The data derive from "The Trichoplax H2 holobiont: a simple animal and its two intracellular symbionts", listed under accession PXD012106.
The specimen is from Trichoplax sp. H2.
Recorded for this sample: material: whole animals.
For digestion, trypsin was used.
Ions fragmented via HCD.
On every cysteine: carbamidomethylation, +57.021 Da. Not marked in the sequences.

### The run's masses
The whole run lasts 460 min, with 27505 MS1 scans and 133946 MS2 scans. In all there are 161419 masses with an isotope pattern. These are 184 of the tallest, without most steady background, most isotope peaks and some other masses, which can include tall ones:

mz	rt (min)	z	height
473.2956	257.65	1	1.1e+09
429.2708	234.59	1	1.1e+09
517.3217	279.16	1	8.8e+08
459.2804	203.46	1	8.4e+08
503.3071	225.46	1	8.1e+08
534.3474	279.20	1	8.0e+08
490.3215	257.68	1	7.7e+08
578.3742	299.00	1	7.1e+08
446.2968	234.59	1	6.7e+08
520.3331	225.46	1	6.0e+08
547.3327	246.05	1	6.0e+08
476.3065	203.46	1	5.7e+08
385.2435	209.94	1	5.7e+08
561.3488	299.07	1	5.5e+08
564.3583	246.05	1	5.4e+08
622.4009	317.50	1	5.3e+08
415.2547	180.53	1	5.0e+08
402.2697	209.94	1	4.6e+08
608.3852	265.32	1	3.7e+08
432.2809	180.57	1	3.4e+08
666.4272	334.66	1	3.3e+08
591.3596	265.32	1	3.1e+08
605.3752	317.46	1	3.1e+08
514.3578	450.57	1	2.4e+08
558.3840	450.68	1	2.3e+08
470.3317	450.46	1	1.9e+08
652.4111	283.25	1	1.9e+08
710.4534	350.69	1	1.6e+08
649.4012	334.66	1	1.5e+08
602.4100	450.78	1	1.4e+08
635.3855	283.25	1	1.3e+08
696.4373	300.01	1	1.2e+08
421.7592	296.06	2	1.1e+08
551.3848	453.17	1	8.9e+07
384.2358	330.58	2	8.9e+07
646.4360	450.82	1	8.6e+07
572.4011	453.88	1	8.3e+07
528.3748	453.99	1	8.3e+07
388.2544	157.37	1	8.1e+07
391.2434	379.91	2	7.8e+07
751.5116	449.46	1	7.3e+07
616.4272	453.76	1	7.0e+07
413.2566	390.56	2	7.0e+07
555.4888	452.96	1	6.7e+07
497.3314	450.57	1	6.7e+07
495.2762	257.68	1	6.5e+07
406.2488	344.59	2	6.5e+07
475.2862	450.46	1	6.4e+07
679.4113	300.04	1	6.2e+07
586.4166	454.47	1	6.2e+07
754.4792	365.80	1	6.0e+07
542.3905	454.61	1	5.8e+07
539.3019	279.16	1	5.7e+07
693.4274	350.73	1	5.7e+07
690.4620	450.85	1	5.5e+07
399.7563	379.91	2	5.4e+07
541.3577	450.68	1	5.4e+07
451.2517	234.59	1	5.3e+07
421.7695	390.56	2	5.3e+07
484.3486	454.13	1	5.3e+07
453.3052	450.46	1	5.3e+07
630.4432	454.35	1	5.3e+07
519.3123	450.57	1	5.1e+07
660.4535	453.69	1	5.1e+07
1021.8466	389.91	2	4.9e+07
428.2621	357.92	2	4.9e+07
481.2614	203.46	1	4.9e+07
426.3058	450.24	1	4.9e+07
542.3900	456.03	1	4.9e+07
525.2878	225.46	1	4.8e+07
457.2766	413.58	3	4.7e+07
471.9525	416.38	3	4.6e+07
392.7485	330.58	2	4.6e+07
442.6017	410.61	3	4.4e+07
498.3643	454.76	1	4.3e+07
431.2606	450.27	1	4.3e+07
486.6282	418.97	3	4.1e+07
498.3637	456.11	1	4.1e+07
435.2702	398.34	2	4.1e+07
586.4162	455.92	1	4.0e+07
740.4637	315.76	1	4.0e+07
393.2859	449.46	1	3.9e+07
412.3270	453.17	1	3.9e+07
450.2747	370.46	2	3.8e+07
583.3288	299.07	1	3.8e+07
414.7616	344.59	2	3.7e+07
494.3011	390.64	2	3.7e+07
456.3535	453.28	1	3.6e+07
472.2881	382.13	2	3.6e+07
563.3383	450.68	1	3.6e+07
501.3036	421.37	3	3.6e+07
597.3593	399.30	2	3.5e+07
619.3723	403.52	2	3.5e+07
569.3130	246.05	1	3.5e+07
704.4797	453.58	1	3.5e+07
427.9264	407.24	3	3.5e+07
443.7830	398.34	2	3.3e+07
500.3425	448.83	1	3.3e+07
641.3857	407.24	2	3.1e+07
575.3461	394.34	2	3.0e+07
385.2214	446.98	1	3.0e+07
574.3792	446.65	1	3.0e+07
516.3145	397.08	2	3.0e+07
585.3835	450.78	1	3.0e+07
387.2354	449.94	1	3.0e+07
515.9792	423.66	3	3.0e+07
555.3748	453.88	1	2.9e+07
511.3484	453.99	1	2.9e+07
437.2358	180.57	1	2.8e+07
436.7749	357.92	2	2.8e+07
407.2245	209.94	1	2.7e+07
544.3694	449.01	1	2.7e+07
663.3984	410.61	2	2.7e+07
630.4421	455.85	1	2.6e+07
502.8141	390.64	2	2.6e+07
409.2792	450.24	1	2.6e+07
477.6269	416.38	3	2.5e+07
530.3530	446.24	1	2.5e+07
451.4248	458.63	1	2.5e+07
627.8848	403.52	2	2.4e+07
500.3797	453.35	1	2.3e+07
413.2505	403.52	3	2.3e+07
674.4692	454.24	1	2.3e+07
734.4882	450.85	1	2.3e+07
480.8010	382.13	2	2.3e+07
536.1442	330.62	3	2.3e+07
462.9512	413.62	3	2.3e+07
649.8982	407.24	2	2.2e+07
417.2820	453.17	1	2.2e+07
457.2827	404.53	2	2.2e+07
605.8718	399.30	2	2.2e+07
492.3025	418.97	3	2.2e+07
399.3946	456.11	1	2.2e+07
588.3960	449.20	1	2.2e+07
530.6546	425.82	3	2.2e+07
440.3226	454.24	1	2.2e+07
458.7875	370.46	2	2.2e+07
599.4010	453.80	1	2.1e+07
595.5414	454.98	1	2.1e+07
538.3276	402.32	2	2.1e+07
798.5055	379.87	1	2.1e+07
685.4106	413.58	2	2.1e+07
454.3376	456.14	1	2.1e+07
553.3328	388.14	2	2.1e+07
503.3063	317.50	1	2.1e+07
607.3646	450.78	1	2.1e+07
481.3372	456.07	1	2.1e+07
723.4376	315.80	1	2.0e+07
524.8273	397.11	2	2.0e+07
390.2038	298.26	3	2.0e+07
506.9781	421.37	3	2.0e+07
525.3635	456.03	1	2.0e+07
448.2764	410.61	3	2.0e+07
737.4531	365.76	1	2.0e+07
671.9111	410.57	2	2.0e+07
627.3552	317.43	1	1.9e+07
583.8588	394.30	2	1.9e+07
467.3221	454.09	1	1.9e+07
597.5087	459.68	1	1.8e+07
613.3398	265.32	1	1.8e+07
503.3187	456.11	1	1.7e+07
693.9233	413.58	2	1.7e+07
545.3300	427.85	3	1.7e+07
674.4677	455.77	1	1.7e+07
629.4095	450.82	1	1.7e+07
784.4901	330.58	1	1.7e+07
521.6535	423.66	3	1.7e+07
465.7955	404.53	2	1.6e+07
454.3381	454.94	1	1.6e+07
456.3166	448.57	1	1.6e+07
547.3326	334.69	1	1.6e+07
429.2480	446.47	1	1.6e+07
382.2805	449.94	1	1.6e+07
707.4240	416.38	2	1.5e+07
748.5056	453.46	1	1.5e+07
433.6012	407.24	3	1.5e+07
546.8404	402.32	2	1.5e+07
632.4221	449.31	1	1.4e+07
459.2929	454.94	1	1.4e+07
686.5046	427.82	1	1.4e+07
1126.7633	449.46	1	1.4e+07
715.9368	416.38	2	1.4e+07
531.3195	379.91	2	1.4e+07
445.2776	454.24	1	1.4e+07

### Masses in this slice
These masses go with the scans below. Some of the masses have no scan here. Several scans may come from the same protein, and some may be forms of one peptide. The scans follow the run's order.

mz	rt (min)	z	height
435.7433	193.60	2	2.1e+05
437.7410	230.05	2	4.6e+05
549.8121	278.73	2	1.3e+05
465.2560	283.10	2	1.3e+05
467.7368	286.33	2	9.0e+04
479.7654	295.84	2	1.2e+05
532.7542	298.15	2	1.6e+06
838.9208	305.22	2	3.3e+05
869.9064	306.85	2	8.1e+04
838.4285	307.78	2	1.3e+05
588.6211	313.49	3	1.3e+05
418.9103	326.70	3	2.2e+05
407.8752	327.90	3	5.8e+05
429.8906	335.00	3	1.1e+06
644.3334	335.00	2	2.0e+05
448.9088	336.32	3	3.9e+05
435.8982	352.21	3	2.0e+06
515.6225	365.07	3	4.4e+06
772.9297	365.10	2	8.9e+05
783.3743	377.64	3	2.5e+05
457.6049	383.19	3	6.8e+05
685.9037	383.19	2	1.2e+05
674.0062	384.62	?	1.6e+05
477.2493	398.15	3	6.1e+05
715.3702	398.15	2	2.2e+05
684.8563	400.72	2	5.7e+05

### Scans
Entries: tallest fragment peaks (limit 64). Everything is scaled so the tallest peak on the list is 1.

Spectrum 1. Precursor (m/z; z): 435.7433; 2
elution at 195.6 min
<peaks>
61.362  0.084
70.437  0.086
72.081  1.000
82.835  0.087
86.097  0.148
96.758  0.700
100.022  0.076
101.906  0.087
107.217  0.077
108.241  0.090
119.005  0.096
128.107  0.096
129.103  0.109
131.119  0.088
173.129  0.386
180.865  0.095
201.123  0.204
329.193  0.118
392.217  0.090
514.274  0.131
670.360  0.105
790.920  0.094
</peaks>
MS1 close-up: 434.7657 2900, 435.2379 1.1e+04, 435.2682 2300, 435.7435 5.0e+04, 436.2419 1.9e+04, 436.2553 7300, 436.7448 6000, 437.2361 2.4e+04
Marked peaks: y3 +PGR 329.193 | y5 +AN 514.274 | y7 +GV 670.360 | b2 +VT 201.123 | a2 173.129 | immonium V 72.081
Peptide call: VTGVANPGR - 0.90
From: T-complex protein 1 subunit delta (TRIADDRAFT_63418, B3SAB2, Trichoplax adhaerens)

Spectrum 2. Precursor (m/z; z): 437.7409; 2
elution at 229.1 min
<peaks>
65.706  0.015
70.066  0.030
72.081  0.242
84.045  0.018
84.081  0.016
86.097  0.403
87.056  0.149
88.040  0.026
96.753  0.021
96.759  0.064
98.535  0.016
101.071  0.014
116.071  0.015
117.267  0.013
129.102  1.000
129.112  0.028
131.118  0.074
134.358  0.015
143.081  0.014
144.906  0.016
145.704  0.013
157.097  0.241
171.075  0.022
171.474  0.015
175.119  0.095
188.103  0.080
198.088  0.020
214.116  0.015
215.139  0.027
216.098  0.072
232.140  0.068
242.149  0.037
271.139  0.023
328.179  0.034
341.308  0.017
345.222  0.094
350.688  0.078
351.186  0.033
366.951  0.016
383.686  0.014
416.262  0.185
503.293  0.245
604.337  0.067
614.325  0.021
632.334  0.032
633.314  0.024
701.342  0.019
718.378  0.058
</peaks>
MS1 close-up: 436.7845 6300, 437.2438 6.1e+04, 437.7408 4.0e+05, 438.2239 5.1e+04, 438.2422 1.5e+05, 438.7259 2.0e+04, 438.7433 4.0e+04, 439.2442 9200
Marked peaks: y1 +R 175.119 | y2 +G 232.140 | y3 +L 345.222 | y4 +A 416.262 | y5 +S 503.293 | y6 +T 604.337 | y7 +N 718.378 | b2 +GV 157.097 | b3 +N 271.139 | y7-H2O(2+) 350.688 | y7-NH3(2+) 351.186 | a2 129.102 | internal NT-CO 188.103 | internal NT-H2O 198.088 | internal VN 214.116 | internal NT 216.098 | internal ALG 242.149 | immonium V 72.081 | immonium L/I 86.097 | immonium N 87.056 | immonium R 129.112
Peptide call: GVNTSALGR - 0.99
From: H(+)-transporting two-sector ATPase (TRIADDRAFT_50246, B3RW75, Trichoplax adhaerens)

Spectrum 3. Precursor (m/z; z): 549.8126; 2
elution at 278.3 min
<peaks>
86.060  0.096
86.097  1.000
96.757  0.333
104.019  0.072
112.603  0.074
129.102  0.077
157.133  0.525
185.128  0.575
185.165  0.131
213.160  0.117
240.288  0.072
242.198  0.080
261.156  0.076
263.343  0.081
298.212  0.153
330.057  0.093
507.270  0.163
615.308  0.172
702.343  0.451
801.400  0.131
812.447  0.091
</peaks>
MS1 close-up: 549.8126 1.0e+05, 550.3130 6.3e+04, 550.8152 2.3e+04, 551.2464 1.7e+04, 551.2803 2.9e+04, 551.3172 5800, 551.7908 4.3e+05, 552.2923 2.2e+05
Marked peaks: y7 615.308 | y8 +S 702.343 | y9 +V 801.400 | b2 +AI 185.128 | b3 +I 298.212 | y1-H2O 129.102 | a2 157.133 | internal IV-CO 185.165 | internal IV 213.160 | immonium L/I 86.097
Peptide call: AIIVSPDAGGAK - 0.90
From: Ribose-phosphate pyrophosphokinase 2 (TRIADDRAFT_25357, B3RXQ0, Trichoplax adhaerens)

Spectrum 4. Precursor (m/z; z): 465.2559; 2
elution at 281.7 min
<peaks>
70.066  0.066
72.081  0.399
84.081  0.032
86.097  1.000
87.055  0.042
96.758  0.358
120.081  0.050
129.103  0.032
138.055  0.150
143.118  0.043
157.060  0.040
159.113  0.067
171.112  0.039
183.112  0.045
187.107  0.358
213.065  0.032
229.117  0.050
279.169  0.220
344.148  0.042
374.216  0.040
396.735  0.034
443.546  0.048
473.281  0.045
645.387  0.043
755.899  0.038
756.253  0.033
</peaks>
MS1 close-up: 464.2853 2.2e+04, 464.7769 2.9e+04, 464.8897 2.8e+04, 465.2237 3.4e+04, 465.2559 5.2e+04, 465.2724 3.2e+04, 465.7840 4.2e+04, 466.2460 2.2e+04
Marked peaks: y4 374.216 | y5 +V 473.281 | b2 +ID 229.117 | b3 +D 344.148 | internal VA-CO 143.118 | internal VA 171.112 | immonium V 72.081 | immonium L/I 86.097
Peptide call: IDDLVAARG - 0.98
From: T-complex protein 1 subunit delta (TRIADDRAFT_63418, B3SAB2, Trichoplax adhaerens)

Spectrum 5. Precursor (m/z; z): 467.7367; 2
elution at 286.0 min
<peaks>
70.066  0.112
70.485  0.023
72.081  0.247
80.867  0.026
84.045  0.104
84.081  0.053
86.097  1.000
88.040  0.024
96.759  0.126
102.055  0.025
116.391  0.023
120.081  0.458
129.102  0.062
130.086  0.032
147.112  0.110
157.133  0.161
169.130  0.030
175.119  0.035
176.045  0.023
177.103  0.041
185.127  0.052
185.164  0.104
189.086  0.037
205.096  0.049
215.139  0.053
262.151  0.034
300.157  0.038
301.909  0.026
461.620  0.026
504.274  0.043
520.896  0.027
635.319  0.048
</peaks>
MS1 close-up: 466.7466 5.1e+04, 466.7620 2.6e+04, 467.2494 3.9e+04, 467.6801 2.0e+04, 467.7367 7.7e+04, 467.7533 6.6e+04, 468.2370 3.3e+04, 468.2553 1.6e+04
Marked peaks: y1 +R 175.119 | y2 +S 262.151 | y4 +IE 504.274 | y5 +M 635.319 | b2 +LA 185.127 | b3 +D 300.157 | a2 157.133 | immonium E-H2O 84.045 | immonium L/I 86.097 | immonium D 88.040 | immonium E 102.055
Peptide call: LADMIESR - 0.99
From: Death domain-containing protein (TRIADDRAFT_60665, B3S917, Trichoplax adhaerens)

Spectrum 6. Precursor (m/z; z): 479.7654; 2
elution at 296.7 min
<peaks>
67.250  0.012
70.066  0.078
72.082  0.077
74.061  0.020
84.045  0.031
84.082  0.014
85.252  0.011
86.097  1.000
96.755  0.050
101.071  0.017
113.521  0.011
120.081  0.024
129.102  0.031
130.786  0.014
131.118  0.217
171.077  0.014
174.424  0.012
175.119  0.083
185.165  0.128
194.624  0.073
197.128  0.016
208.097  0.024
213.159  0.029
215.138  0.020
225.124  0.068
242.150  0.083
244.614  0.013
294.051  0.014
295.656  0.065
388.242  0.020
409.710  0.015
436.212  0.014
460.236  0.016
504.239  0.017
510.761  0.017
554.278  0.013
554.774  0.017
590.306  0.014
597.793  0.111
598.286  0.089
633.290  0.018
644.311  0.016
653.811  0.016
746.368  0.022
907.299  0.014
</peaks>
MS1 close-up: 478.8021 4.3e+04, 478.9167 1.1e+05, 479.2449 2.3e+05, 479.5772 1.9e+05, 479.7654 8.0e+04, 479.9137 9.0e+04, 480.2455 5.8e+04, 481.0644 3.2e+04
Marked peaks: y1 +R 175.119 | y4 +EAE 504.239 | y5 +E 633.290 | y6 +L 746.368 | b2 +LV 213.159 | a2 185.165 | immonium V 72.082 | immonium E-H2O 84.045 | immonium L/I 86.097
Peptide call: LVLEEAER - 0.90
From: T-complex protein 1 subunit delta (TRIADDRAFT_63418, B3SAB2, Trichoplax adhaerens)

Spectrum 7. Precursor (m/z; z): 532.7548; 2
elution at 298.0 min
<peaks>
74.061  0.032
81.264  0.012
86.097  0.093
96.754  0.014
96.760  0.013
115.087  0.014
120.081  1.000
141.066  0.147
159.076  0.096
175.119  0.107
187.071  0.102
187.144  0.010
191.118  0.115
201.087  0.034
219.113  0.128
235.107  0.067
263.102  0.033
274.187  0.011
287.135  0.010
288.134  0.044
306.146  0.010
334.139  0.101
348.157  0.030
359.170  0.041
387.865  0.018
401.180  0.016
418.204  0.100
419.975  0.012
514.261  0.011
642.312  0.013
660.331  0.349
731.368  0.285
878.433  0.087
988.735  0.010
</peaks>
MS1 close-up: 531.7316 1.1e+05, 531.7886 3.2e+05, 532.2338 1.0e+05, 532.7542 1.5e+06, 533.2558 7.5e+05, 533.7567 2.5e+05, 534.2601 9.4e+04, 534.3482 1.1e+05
Marked peaks: y1 +R 175.119 | y3 +NE 418.204 | y5 +EL 660.331 | y6 +A 731.368 | y7 +F 878.433 | b2 +AD 187.071 | b3 +F 334.139 | y2-NH3 287.135 | y3-NH3 401.180 | y4-NH3 514.261 | a2 159.076 | a3 306.146 | internal FA-CO 191.118 | internal AE 201.087 | internal FA 219.113 | internal DF-CO 235.107 | internal DF 263.102 | internal FAE 348.157 | immonium L/I 86.097 | immonium F 120.081
Peptide call: ADFAELNER - 0.99
From: H(+)-transporting two-sector ATPase (TRIADDRAFT_50246, B3RW75, Trichoplax adhaerens)

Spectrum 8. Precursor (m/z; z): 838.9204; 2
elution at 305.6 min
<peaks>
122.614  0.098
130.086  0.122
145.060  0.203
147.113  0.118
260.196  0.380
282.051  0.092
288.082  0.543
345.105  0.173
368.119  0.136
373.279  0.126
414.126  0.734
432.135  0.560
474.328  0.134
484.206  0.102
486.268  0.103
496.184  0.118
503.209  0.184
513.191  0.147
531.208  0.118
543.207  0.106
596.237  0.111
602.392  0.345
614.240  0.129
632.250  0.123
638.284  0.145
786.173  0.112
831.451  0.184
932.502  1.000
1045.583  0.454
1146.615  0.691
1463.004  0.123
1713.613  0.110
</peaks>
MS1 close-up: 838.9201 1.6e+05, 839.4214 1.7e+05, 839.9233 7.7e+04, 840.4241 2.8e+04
Marked peaks: y1 +K 147.113 | y2 +L 260.196 | y3 +I 373.279 | y4 +T 474.328 | y6 +GA 602.392 | y8 +ND 831.451 | y9 +T 932.502 | y10 +I 1045.583 | y11 +T 1146.615 | b2 +SG 145.060 | b5 +N[Deamidated]GD 432.135 | b6 +V 531.208 | b7 +T 632.250 | y1-NH3 130.086 | b5-H2O 414.126 | b6-H2O 513.191 | b7-H2O 614.240 | a6 503.209 | internal N[Deamidated]GD 288.082 | internal GN[Deamidated]GD 345.105
Peptide call: SGN[Deamidated]GDVTITNDGATILK - 0.95
From: T-complex protein 1 subunit delta (TRIADDRAFT_63418, B3SAB2, Trichoplax adhaerens)

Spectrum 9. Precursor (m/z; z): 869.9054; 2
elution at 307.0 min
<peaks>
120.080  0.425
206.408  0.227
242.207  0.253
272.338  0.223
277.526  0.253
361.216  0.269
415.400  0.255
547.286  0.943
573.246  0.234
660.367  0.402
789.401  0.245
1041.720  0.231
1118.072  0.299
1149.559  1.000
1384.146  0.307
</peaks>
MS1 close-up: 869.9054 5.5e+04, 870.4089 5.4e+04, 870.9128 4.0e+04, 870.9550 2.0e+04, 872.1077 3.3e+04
Marked peaks: y3 +SVR 361.216 | y5 +GE 547.286 | y6 +I 660.367 | y7 +E 789.401 | y10 +TCV 1149.559 | immonium F 120.080
Peptide call: FANQETCVEIGESVR - 0.90
From: Ribose-phosphate pyrophosphokinase 2 (TRIADDRAFT_25357, B3RXQ0, Trichoplax adhaerens)

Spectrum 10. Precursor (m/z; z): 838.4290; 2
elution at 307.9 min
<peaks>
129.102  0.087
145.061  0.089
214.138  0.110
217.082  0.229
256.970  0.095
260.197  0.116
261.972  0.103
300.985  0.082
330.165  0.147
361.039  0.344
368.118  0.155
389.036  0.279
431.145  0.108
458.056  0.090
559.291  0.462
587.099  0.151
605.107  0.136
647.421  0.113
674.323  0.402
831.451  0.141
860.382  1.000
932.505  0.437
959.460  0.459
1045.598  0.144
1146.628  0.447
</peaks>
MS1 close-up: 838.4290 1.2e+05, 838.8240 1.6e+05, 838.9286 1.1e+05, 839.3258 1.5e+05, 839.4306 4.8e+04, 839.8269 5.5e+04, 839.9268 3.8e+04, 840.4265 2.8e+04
Compared with scan 8, the neutral mass is about 0.98 Da lighter. The peaks in common include scan 8's b2, y2, y8, y9, y10 and y11. Moved by the same mass: that scan's b5 to 431.145.
Marked peaks: y2 +LK 260.197 | y8 831.451 | y9 +T 932.505 | y10 +I 1045.598 | y11 +T 1146.628 | b2 +SG 145.061 | b5 +NGD 431.145 | b10 959.460 | y1-H2O 129.102
Peptide call: SGNGDVTITNDGATILK - 0.99
From: T-complex protein 1 subunit delta (TRIADDRAFT_63418, B3SAB2, Trichoplax adhaerens)

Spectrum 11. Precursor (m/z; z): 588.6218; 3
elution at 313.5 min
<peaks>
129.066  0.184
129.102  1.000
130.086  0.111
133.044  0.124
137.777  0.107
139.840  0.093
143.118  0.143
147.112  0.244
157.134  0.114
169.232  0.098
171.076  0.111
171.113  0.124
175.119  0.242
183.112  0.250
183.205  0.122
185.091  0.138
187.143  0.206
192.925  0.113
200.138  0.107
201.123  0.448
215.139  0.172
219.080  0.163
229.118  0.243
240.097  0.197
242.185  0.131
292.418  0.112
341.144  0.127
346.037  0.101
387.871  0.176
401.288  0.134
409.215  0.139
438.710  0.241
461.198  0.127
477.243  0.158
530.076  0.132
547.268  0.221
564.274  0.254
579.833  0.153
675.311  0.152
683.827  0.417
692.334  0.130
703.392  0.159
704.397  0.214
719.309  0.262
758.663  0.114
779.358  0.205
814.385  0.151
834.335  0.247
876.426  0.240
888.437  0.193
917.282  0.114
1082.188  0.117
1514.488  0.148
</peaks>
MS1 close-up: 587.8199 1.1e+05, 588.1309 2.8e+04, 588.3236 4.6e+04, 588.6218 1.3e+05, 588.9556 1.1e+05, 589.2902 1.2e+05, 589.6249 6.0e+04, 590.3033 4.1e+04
Marked peaks: none
Peptide call: unassigned

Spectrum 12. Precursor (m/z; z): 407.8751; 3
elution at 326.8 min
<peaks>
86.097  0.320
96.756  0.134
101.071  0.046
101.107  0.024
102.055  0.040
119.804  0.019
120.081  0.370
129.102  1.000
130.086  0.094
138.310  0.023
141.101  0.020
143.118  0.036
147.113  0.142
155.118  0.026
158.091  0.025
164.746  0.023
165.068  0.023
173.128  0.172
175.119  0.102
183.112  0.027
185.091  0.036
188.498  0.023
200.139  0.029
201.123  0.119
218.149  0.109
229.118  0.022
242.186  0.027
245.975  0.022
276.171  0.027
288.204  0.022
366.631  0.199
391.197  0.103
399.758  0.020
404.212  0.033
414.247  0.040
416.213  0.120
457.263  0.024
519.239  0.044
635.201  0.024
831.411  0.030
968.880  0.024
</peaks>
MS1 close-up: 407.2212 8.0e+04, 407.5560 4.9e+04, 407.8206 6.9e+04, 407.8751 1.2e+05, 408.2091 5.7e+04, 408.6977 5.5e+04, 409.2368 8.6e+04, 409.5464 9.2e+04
Marked peaks: y1 +K 147.113 | y2 +A 218.149 | y4 +GE 404.212 | y5 +D 519.239 | y8 +PSK 831.411 | y8(2+) 416.213 | b2 +FK 276.171 | b3 +D 391.197 | y1-H2O 129.102 | y1-NH3 130.086 | y2-H2O 200.139 | y2-NH3 201.123 | immonium K 101.107 | immonium E 102.055 | immonium F 120.081
Peptide call: FKDPSKDGEAK - 0.99
From: H(+)-transporting two-sector ATPase (TRIADDRAFT_50246, B3RW75, Trichoplax adhaerens)

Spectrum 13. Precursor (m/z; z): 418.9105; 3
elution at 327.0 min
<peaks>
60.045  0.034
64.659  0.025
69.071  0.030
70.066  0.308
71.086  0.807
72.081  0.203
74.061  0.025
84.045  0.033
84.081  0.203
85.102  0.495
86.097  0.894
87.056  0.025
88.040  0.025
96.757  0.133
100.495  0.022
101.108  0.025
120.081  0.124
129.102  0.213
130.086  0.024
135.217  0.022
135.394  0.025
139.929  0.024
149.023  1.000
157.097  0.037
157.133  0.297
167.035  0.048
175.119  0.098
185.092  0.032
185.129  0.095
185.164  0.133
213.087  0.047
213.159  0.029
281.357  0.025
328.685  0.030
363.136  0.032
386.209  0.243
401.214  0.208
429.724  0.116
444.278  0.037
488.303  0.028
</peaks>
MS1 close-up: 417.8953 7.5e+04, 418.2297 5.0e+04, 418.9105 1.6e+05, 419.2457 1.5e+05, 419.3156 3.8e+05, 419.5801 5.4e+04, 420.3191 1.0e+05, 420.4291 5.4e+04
Marked peaks: y1 +R 175.119 | y8(2+) 386.209 | y9(2+) +S 429.724 | b2 +AI 185.129 | a2 157.133 | immonium S 60.045 | immonium P 70.066 | immonium V 72.081 | immonium K-NH3 84.081 | immonium L/I 86.097 | immonium D 88.040 | immonium K 101.108
Peptide call: AIIVSPDAGGAKR - 0.90
From: Ribose-phosphate pyrophosphokinase 2 (TRIADDRAFT_25357, B3RXQ0, Trichoplax adhaerens)

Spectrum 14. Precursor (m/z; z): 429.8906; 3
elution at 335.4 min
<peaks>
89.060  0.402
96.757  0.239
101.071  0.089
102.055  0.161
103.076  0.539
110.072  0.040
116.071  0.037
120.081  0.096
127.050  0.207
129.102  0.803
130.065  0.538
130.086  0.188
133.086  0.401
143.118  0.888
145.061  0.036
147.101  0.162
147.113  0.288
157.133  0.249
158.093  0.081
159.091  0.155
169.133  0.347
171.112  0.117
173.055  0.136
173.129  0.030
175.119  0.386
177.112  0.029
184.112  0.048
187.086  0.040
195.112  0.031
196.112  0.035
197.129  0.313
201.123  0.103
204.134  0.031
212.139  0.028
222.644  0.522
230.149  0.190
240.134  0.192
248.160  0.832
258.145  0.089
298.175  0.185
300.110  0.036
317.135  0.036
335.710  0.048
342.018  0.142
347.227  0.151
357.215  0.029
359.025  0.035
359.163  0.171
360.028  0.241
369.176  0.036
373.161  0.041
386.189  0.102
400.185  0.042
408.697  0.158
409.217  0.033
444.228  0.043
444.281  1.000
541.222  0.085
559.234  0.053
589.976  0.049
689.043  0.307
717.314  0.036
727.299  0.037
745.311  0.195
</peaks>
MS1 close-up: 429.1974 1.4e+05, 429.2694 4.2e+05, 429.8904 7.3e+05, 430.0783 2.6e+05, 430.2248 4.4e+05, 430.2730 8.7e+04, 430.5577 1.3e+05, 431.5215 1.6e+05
Marked peaks: y1 +K 147.113 | y2 +T 248.160 | y3 +V 347.227 | y4 +P 444.281 | y4(2+) 222.644 | b2 +GD 173.055 | b5 +EKE 559.234 | b6 +W 745.311 | b6(2+) 373.161 | y1-H2O 129.102 | y1-NH3 130.086 | y2-H2O 230.149 | y2-NH3(2+) 116.071 | b5-H2O 541.222 | b6-H2O 727.299 | a2 145.061 | a6 717.314 | internal PVT 298.175 | immonium E 102.055 | immonium W 159.091
Peptide call: GDEKEWVPVTK - 0.99
From: Small ribosomal subunit protein uS5 (TRIADDRAFT_37229, B3RPU7, Trichoplax adhaerens)

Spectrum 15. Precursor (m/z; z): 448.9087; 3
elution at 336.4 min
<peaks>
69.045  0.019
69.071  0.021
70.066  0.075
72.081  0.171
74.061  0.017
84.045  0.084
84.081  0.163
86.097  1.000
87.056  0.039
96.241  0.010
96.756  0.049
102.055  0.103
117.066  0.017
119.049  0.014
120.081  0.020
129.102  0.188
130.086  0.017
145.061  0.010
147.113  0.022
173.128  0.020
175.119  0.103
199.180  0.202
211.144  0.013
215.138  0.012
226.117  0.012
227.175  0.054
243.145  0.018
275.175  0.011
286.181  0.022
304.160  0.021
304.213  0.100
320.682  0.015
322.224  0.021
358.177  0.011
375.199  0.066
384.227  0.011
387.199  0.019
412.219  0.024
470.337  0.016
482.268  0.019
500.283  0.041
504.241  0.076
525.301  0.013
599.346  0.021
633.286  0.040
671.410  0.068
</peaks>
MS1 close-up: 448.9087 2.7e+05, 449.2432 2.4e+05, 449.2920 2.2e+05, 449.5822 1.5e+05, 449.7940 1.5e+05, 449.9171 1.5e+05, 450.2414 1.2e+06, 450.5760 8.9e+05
Relative to scan 6, this peptide measures about 386.19 Da heavier. Shared peaks include scan 6's y1, y4 and y5. Moved by the same mass: scan 6's b2 to 599.346 (b6 here).
Marked peaks: y1 +R 175.119 | y2 +E 304.160 | y3 +A 375.199 | y4 +E 504.241 | y5 +E 633.286 | b2 +GS 145.061 | b4 +NK 387.199 | b5 +L 500.283 | b6 +V 599.346 | b5-H2O 482.268 | a2 117.066 | internal NK 243.145 | immonium V 72.081 | immonium E-H2O 84.045 | immonium K-NH3 84.081 | immonium L/I 86.097 | immonium N 87.056 | immonium E 102.055
Peptide call: GSNKLVLEEAER - 0.99
From: T-complex protein 1 subunit delta (TRIADDRAFT_63418, B3SAB2, Trichoplax adhaerens)

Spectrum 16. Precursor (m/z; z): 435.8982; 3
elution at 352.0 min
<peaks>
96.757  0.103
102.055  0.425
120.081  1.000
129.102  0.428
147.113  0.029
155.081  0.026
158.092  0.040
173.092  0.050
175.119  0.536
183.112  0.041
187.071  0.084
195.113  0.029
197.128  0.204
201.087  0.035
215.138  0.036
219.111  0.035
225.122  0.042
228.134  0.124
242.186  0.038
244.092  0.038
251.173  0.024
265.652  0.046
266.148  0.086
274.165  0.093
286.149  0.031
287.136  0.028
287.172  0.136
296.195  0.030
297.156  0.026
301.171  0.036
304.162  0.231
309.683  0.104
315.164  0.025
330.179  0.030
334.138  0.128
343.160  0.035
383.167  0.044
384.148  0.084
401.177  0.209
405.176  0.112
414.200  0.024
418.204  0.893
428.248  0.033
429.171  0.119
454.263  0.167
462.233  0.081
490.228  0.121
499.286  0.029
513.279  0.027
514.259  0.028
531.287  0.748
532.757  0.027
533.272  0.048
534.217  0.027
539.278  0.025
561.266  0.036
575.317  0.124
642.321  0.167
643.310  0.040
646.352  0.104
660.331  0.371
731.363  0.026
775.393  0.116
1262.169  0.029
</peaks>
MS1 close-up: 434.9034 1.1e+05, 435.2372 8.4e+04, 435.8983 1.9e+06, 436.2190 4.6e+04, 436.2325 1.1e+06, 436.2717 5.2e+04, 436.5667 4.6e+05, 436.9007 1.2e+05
Compared with scan 7, this peptide measures about 241.18 Da heavier. Shared peaks include scan 7's y1, y3, y5 and y6. Moved by the same mass: scan 7's b2 to 428.248 (b4 here), b3 to 575.317 (b5 here).
Marked peaks: y1 +R 175.119 | y2 +E 304.162 | y3 +N 418.204 | y4 +L 531.287 | y4(2+) 266.148 | y5 +E 660.331 | y6 +A 731.363 | y9(2+) +ADF 532.757 | b2 +IK 242.186 | b4 +AD 428.248 | b5 +F 575.317 | b6 +A 646.352 | b7 +E 775.393 | y1-NH3 158.092 | y2-H2O 286.149 | y2-NH3 287.136 | y3-NH3 401.177 | y4-H2O 513.279 | y4-NH3 514.259 | y5-H2O 642.321 | y5-NH3 643.310 | b3-NH3 296.195 | b6-NH3(2+) 315.164 | internal AE-CO 173.092 | internal AD 187.071 | internal AE 201.087 | internal FA 219.111 | internal LN 228.134 | internal NE 244.092 | internal ADF 334.138 | internal ADFA 405.176 | internal KADF 462.233 | immonium E 102.055 | immonium F 120.081
Peptide call: IKADFAELNER - 0.95
From: H(+)-transporting two-sector ATPase (TRIADDRAFT_50246, B3RW75, Trichoplax adhaerens)

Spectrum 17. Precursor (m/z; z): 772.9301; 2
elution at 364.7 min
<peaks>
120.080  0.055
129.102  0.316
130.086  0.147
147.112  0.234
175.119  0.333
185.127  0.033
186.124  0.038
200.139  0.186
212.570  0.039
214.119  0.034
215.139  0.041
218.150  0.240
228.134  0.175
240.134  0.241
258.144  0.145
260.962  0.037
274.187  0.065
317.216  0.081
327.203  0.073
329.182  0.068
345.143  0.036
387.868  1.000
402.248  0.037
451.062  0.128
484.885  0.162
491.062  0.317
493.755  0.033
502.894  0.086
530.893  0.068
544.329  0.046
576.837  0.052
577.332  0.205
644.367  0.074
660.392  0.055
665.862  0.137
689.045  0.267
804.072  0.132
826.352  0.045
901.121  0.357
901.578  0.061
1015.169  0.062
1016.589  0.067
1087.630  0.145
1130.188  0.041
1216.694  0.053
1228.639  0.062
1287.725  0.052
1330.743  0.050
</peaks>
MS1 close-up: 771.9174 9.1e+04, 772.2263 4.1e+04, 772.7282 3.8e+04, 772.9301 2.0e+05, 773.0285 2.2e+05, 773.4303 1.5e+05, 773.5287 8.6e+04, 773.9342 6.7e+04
Marked peaks: y1 +K 147.112 | y2 +A 218.150 | y3 +V 317.216 | y6 +TLE 660.392 | y8 +KI 901.578 | y9 +D 1016.589 | y10 +A 1087.630 | y10(2+) 544.329 | y11 +E 1216.694 | y12 +A 1287.725 | y12(2+) 644.367 | b3 +GSL 258.144 | b4 +A 329.182 | b10(2+) 493.755 | b12 +LE 1228.639 | y1-H2O 129.102 | y1-NH3 130.086 | y2-H2O 200.139 | b3-H2O 240.134
Peptide call: GSLAEADKITLEVAK - 0.99
From: H(+)-transporting two-sector ATPase (TRIADDRAFT_50246, B3RW75, Trichoplax adhaerens)

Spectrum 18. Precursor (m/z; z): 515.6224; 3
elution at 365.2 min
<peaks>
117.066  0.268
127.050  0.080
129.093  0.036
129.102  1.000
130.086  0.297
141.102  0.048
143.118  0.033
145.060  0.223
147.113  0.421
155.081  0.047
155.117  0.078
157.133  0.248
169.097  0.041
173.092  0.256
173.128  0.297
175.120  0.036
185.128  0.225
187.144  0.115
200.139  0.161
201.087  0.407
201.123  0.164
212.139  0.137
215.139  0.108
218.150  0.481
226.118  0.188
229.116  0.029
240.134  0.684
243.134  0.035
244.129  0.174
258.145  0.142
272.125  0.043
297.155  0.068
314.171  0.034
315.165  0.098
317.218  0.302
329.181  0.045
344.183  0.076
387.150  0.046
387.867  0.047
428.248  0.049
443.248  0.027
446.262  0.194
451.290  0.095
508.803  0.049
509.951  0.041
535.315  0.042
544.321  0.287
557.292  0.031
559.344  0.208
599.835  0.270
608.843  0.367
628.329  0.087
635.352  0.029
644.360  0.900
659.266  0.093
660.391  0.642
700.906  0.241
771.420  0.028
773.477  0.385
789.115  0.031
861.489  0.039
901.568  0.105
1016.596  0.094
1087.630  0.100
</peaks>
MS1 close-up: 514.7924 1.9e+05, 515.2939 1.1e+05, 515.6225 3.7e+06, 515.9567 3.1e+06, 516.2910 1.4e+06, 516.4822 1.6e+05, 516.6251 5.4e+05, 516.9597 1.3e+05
Same neutral mass as scan 17, at another charge. Shared peaks include scan 17's y2, y3, y6, y8, y9, y10, y10(2+) and y12(2+).
Marked peaks: y1 +K 147.113 | y2 +A 218.150 | y3 +V 317.218 | y4 +E 446.262 | y5 +L 559.344 | y6 +T 660.391 | y7 +I 773.477 | y8 +K 901.568 | y8(2+) 451.290 | y9 +D 1016.596 | y9(2+) 508.803 | y10 +A 1087.630 | y10(2+) 544.321 | y11(2+) +E 608.843 | y12(2+) +A 644.360 | y13(2+) +L 700.906 | b2 +GS 145.060 | b3 +L 258.145 | b4 +A 329.181 | y1-H2O 129.102 | y1-NH3 130.086 | y2-H2O 200.139 | y2-NH3 201.123 | y4-H2O 428.248 | y10-H2O(2+) 535.315 | y11-H2O(2+) 599.835 | y12-H2O(2+) 635.352 | b2-H2O 127.050 | b3-H2O 240.134 | a2 117.066 | prec-NH3(3+) 509.951 | internal LA-CO 157.133 | internal AE-CO 173.092 | internal LA 185.128 | internal IT-CO 187.144 | internal AE 201.087 | internal IT 215.139 | internal EV 229.116 | internal LE 243.134 | internal DK 244.129 | internal AEA 272.125 | internal LAE 314.171 | internal ADK 315.165 | internal TLE 344.183 | internal AEAD 387.150 | internal TLEV 443.248
Peptide call: GSLAEADKITLEVAK - 0.99
From: H(+)-transporting two-sector ATPase (TRIADDRAFT_50246, B3RW75, Trichoplax adhaerens)

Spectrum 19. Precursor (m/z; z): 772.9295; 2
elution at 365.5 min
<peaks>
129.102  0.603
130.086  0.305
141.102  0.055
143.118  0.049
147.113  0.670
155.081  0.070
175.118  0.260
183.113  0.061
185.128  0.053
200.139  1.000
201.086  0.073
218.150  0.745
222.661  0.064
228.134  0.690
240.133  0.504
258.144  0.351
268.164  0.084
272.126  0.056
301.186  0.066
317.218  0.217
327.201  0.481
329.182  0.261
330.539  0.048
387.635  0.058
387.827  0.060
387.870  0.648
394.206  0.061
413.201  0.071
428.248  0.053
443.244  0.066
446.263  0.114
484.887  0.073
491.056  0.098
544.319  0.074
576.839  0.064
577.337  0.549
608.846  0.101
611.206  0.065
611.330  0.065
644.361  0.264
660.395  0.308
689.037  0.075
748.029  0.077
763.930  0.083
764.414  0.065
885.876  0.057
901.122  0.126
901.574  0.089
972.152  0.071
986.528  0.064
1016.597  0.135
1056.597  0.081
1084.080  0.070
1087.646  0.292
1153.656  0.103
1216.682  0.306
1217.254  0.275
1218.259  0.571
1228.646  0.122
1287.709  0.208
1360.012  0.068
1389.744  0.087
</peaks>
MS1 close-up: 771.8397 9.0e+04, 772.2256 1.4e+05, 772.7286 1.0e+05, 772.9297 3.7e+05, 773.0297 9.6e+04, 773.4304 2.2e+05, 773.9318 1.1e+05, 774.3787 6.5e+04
The same neutral mass as scan 18, at another charge and at about the same time. Recurring here: that scan's y4, y6, y8, y9, y10, y10(2+), y11(2+) and y12(2+).
Marked peaks: y1 +K 147.113 | y2 +A 218.150 | y3 +V 317.218 | y4 +E 446.263 | y6 +TL 660.395 | y8 +KI 901.574 | y9 +D 1016.597 | y10 +A 1087.646 | y10(2+) 544.319 | y11 +E 1216.682 | y11(2+) 608.846 | y12 +A 1287.709 | y12(2+) 644.361 | b3 +GSL 258.144 | b4 +A 329.182 | b9(2+) 443.244 | b10 +T 986.528 | b12 +LE 1228.646 | y1-H2O 129.102 | y1-NH3 130.086 | y2-H2O 200.139 | y4-H2O 428.248 | b3-H2O 240.133 | a4 301.186 | prec-H2O(2+) 763.930 | prec-NH3(2+) 764.414 | internal LA 185.128 | internal AE 201.086 | internal AEA 272.126
Peptide call: GSLAEADKITLEVAK - 0.99
From: H(+)-transporting two-sector ATPase (TRIADDRAFT_50246, B3RW75, Trichoplax adhaerens)

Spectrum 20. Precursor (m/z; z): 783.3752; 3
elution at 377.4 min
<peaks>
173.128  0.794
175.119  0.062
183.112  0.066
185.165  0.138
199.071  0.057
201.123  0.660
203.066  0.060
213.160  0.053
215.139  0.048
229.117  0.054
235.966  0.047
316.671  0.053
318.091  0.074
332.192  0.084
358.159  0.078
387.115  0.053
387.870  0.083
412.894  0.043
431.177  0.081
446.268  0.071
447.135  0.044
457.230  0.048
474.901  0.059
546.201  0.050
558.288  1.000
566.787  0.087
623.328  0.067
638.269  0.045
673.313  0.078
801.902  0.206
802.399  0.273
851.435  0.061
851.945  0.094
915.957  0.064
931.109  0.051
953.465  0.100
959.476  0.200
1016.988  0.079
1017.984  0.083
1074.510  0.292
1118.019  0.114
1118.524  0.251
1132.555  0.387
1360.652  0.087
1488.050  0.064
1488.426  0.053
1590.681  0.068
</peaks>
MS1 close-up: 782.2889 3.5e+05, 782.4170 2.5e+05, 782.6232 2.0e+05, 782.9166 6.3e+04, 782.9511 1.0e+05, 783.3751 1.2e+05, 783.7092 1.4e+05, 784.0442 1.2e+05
Marked peaks: y3 +NAK 332.192 | y5 +PE 558.288 | y6 +D 673.313 | y10 1132.555 | y10(2+) 566.787 | y11(2+) +L 623.328 | y14(2+) +LED 801.902 | y15(2+) +V 851.435 | y16(2+) +E 915.957 | y17(2+) +S 959.476 | y18(2+) +D 1016.988 | y19(2+) +D 1074.510 | y20(2+) +S 1118.019 | b2 +LS 201.123 | b4 +DD 431.177 | b2-H2O 183.112 | a2 173.128 | internal VL-CO 185.165 | internal SD 203.066 | internal VL 213.160 | internal EV 229.117 | internal SDD 318.091 | internal LED 358.159 | internal DDSE 447.135 | internal VLED 457.230 | y14(2+) iso1 802.399 | y20(2+) iso1 1118.524
Peptide call: LSDDSEVLEDLPSKFDPENAK - 0.99
From: Uncharacterized protein (TRIADDRAFT_52683, B3RJU7, Trichoplax adhaerens)

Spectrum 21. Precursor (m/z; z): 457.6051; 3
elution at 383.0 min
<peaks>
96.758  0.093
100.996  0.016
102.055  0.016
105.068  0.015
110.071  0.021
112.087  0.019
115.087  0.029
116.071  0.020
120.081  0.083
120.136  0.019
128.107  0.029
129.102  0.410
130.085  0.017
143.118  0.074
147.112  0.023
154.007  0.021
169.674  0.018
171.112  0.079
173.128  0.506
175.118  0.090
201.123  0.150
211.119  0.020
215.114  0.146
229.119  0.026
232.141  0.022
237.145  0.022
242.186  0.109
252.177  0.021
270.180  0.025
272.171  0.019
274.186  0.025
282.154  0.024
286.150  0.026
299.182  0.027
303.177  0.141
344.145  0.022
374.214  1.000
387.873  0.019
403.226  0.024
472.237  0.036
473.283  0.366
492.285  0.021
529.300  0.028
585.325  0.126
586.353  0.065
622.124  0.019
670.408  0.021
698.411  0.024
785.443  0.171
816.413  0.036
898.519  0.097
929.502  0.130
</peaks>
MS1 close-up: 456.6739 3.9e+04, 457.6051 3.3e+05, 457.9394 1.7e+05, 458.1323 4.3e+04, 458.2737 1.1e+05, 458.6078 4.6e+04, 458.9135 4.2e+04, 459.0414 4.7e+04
Against scan 4, the neutral mass is about 441.30 Da heavier. Recurring here: that scan's y4 and y5. Moved by the same mass: that scan's b2 to 670.408 (b6 here), b3 to 785.443 (b7 here).
Marked peaks: y2 +RG 232.141 | y3 +A 303.177 | y4 +A 374.214 | y5 +V 473.283 | y5(2+) 237.145 | y8 +DDL 816.413 | y9 +I 929.502 | y10(2+) +K 529.300 | b2 +SI 201.123 | b6 670.408 | b7 +D 785.443 | b8 +L 898.519 | y2-NH3 215.114 | y3-NH3 286.150 | a2 173.128 | internal VA-CO 143.118 | internal VA 171.112 | internal ID 229.119 | internal LK 242.186 | internal AAR 299.182 | internal IDD 344.145 | internal KIDD 472.237 | immonium R-NH3 112.087
Peptide call: SILKIDDLVAARG - 0.99
From: T-complex protein 1 subunit delta (TRIADDRAFT_63418, B3SAB2, Trichoplax adhaerens)

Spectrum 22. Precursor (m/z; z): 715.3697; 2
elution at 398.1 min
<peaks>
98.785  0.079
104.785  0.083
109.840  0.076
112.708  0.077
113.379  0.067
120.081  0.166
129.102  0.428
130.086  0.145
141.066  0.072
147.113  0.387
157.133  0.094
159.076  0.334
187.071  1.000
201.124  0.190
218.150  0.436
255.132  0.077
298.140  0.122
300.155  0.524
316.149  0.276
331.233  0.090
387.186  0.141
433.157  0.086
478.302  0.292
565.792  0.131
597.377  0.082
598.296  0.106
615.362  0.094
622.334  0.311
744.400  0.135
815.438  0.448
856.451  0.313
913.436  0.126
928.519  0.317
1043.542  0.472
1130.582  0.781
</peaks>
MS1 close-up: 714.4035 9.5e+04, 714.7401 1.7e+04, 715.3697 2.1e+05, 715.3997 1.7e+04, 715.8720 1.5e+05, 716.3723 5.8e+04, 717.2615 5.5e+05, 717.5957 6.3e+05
Marked peaks: y1 +K 147.113 | y2 +A 218.150 | y3 +L 331.233 | y4 +F 478.302 | y5 +H 615.362 | y6 +E 744.400 | y7 +A 815.438 | y8 +L 928.519 | y9 +D 1043.542 | y10 +S 1130.582 | y10(2+) 565.792 | y11(2+) +L 622.334 | b2 +DA 187.071 | b3 +L 300.155 | b4 +S 387.186 | y1-H2O 129.102 | y1-NH3 130.086 | y2-NH3 201.124 | a2 159.076 | internal LSD-H2O 298.140 | internal LSD 316.149 | immonium F 120.081
Peptide call: DALSDLAEHFLAK - 0.99
From: T-complex protein 1 subunit delta (TRIADDRAFT_63418, B3SAB2, Trichoplax adhaerens)

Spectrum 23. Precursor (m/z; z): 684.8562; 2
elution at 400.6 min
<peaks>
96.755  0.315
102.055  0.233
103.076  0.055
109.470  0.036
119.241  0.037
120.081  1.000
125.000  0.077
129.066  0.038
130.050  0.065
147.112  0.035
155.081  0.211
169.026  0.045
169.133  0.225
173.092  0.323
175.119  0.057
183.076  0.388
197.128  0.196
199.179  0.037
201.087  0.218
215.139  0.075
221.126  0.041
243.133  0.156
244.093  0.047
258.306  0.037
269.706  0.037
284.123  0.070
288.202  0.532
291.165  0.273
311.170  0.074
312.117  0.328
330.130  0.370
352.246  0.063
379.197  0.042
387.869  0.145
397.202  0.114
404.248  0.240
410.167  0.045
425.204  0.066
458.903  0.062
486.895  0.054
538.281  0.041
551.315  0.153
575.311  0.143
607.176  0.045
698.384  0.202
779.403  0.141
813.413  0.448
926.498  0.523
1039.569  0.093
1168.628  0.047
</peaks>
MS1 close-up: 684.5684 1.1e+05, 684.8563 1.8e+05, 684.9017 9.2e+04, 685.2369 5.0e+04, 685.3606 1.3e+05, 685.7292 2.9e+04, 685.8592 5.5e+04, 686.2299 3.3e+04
Marked peaks: y1 +K 147.112 | y3 +GS 291.165 | y4 +L 404.248 | y5 +F 551.315 | y6 +F 698.384 | y7 +D 813.413 | y8 +I 926.498 | y9 +I 1039.569 | y10 +E 1168.628 | b2 +EA 201.087 | b3 +E 330.130 | b2-H2O 183.076 | b3-H2O 312.117 | b4-H2O 425.204 | b5-H2O 538.281 | a1 102.055 | a2 173.092 | internal EI-CO 215.139 | internal EI 243.133 | internal DFF 410.167 | immonium F 120.081
Peptide call: EAEIIDFFLGSK - 0.99
From: Small ribosomal subunit protein uS5 (TRIADDRAFT_37229, B3RPU7, Trichoplax adhaerens)

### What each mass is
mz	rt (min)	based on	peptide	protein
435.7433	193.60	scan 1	VTGVANPGR	T-complex protein 1 subunit delta (B3SAB2)
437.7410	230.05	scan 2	GVNTSALGR	H(+)-transporting two-sector ATPase (B3RW75)
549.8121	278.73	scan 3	AIIVSPDAGGAK	Ribose-phosphate pyrophosphokinase 2 (B3RXQ0)
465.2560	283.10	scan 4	IDDLVAARG	T-complex protein 1 subunit delta (B3SAB2)
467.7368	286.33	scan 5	LADMIESR	Death domain-containing protein (B3S917)
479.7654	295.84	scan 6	LVLEEAER	T-complex protein 1 subunit delta (B3SAB2)
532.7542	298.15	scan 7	ADFAELNER	H(+)-transporting two-sector ATPase (B3RW75)
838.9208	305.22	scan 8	SGN[Deamidated]GDVTITNDGATILK	T-complex protein 1 subunit delta (B3SAB2)
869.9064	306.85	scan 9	FANQETCVEIGESVR	Ribose-phosphate pyrophosphokinase 2 (B3RXQ0)
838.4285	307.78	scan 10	SGNGDVTITNDGATILK	T-complex protein 1 subunit delta (B3SAB2)
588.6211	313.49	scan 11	no label	-
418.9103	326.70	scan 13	AIIVSPDAGGAKR	Ribose-phosphate pyrophosphokinase 2 (B3RXQ0)
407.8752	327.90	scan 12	FKDPSKDGEAK	H(+)-transporting two-sector ATPase (B3RW75)
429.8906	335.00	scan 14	GDEKEWVPVTK	Small ribosomal subunit protein uS5 (B3RPU7)
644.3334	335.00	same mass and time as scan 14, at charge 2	GDEKEWVPVTK	Small ribosomal subunit protein uS5 (B3RPU7)
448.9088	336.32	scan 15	GSNKLVLEEAER	T-complex protein 1 subunit delta (B3SAB2)
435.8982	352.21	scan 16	IKADFAELNER	H(+)-transporting two-sector ATPase (B3RW75)
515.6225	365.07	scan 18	GSLAEADKITLEVAK	H(+)-transporting two-sector ATPase (B3RW75)
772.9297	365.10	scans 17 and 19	GSLAEADKITLEVAK	H(+)-transporting two-sector ATPase (B3RW75)
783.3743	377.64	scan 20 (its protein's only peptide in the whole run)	LSDDSEVLEDLPSKFDPENAK	Uncharacterized protein (B3RJU7) (rests on one peptide)
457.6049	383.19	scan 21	SILKIDDLVAARG	T-complex protein 1 subunit delta (B3SAB2)
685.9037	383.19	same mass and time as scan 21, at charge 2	SILKIDDLVAARG	T-complex protein 1 subunit delta (B3SAB2)
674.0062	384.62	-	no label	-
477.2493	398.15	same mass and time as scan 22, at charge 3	DALSDLAEHFLAK	T-complex protein 1 subunit delta (B3SAB2)
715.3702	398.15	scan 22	DALSDLAEHFLAK	T-complex protein 1 subunit delta (B3SAB2)
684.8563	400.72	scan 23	EAEIIDFFLGSK	Small ribosomal subunit protein uS5 (B3RPU7)

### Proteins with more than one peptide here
- Scans 1, 4, 6, 8, 10, 15, 21 and 22: 7 peptides of T-complex protein 1 subunit delta (TRIADDRAFT_63418, B3SAB2, Trichoplax adhaerens). These scans cover residues 55-71, 301-313, 369-377, 385-396 and 521-533 of its 533 residues.
- Scans 2, 7, 12, 16, 17, 18 and 19: 5 peptides of H(+)-transporting two-sector ATPase (TRIADDRAFT_50246, B3RW75, Trichoplax adhaerens). These scans cover residues 102-110, 479-493 and 566-587 of its 597 residues.
- Scans 3, 9 and 13: 3 peptides of Ribose-phosphate pyrophosphokinase 2 (TRIADDRAFT_25357, B3RXQ0, Trichoplax adhaerens). These scans cover residues 35-49 and 167-179 of its 320 residues.
- Scans 14 and 23: 2 peptides of Small ribosomal subunit protein uS5 (TRIADDRAFT_37229, B3RPU7, Trichoplax adhaerens). These scans cover residues 44-54 and 79-90 of its 277 residues.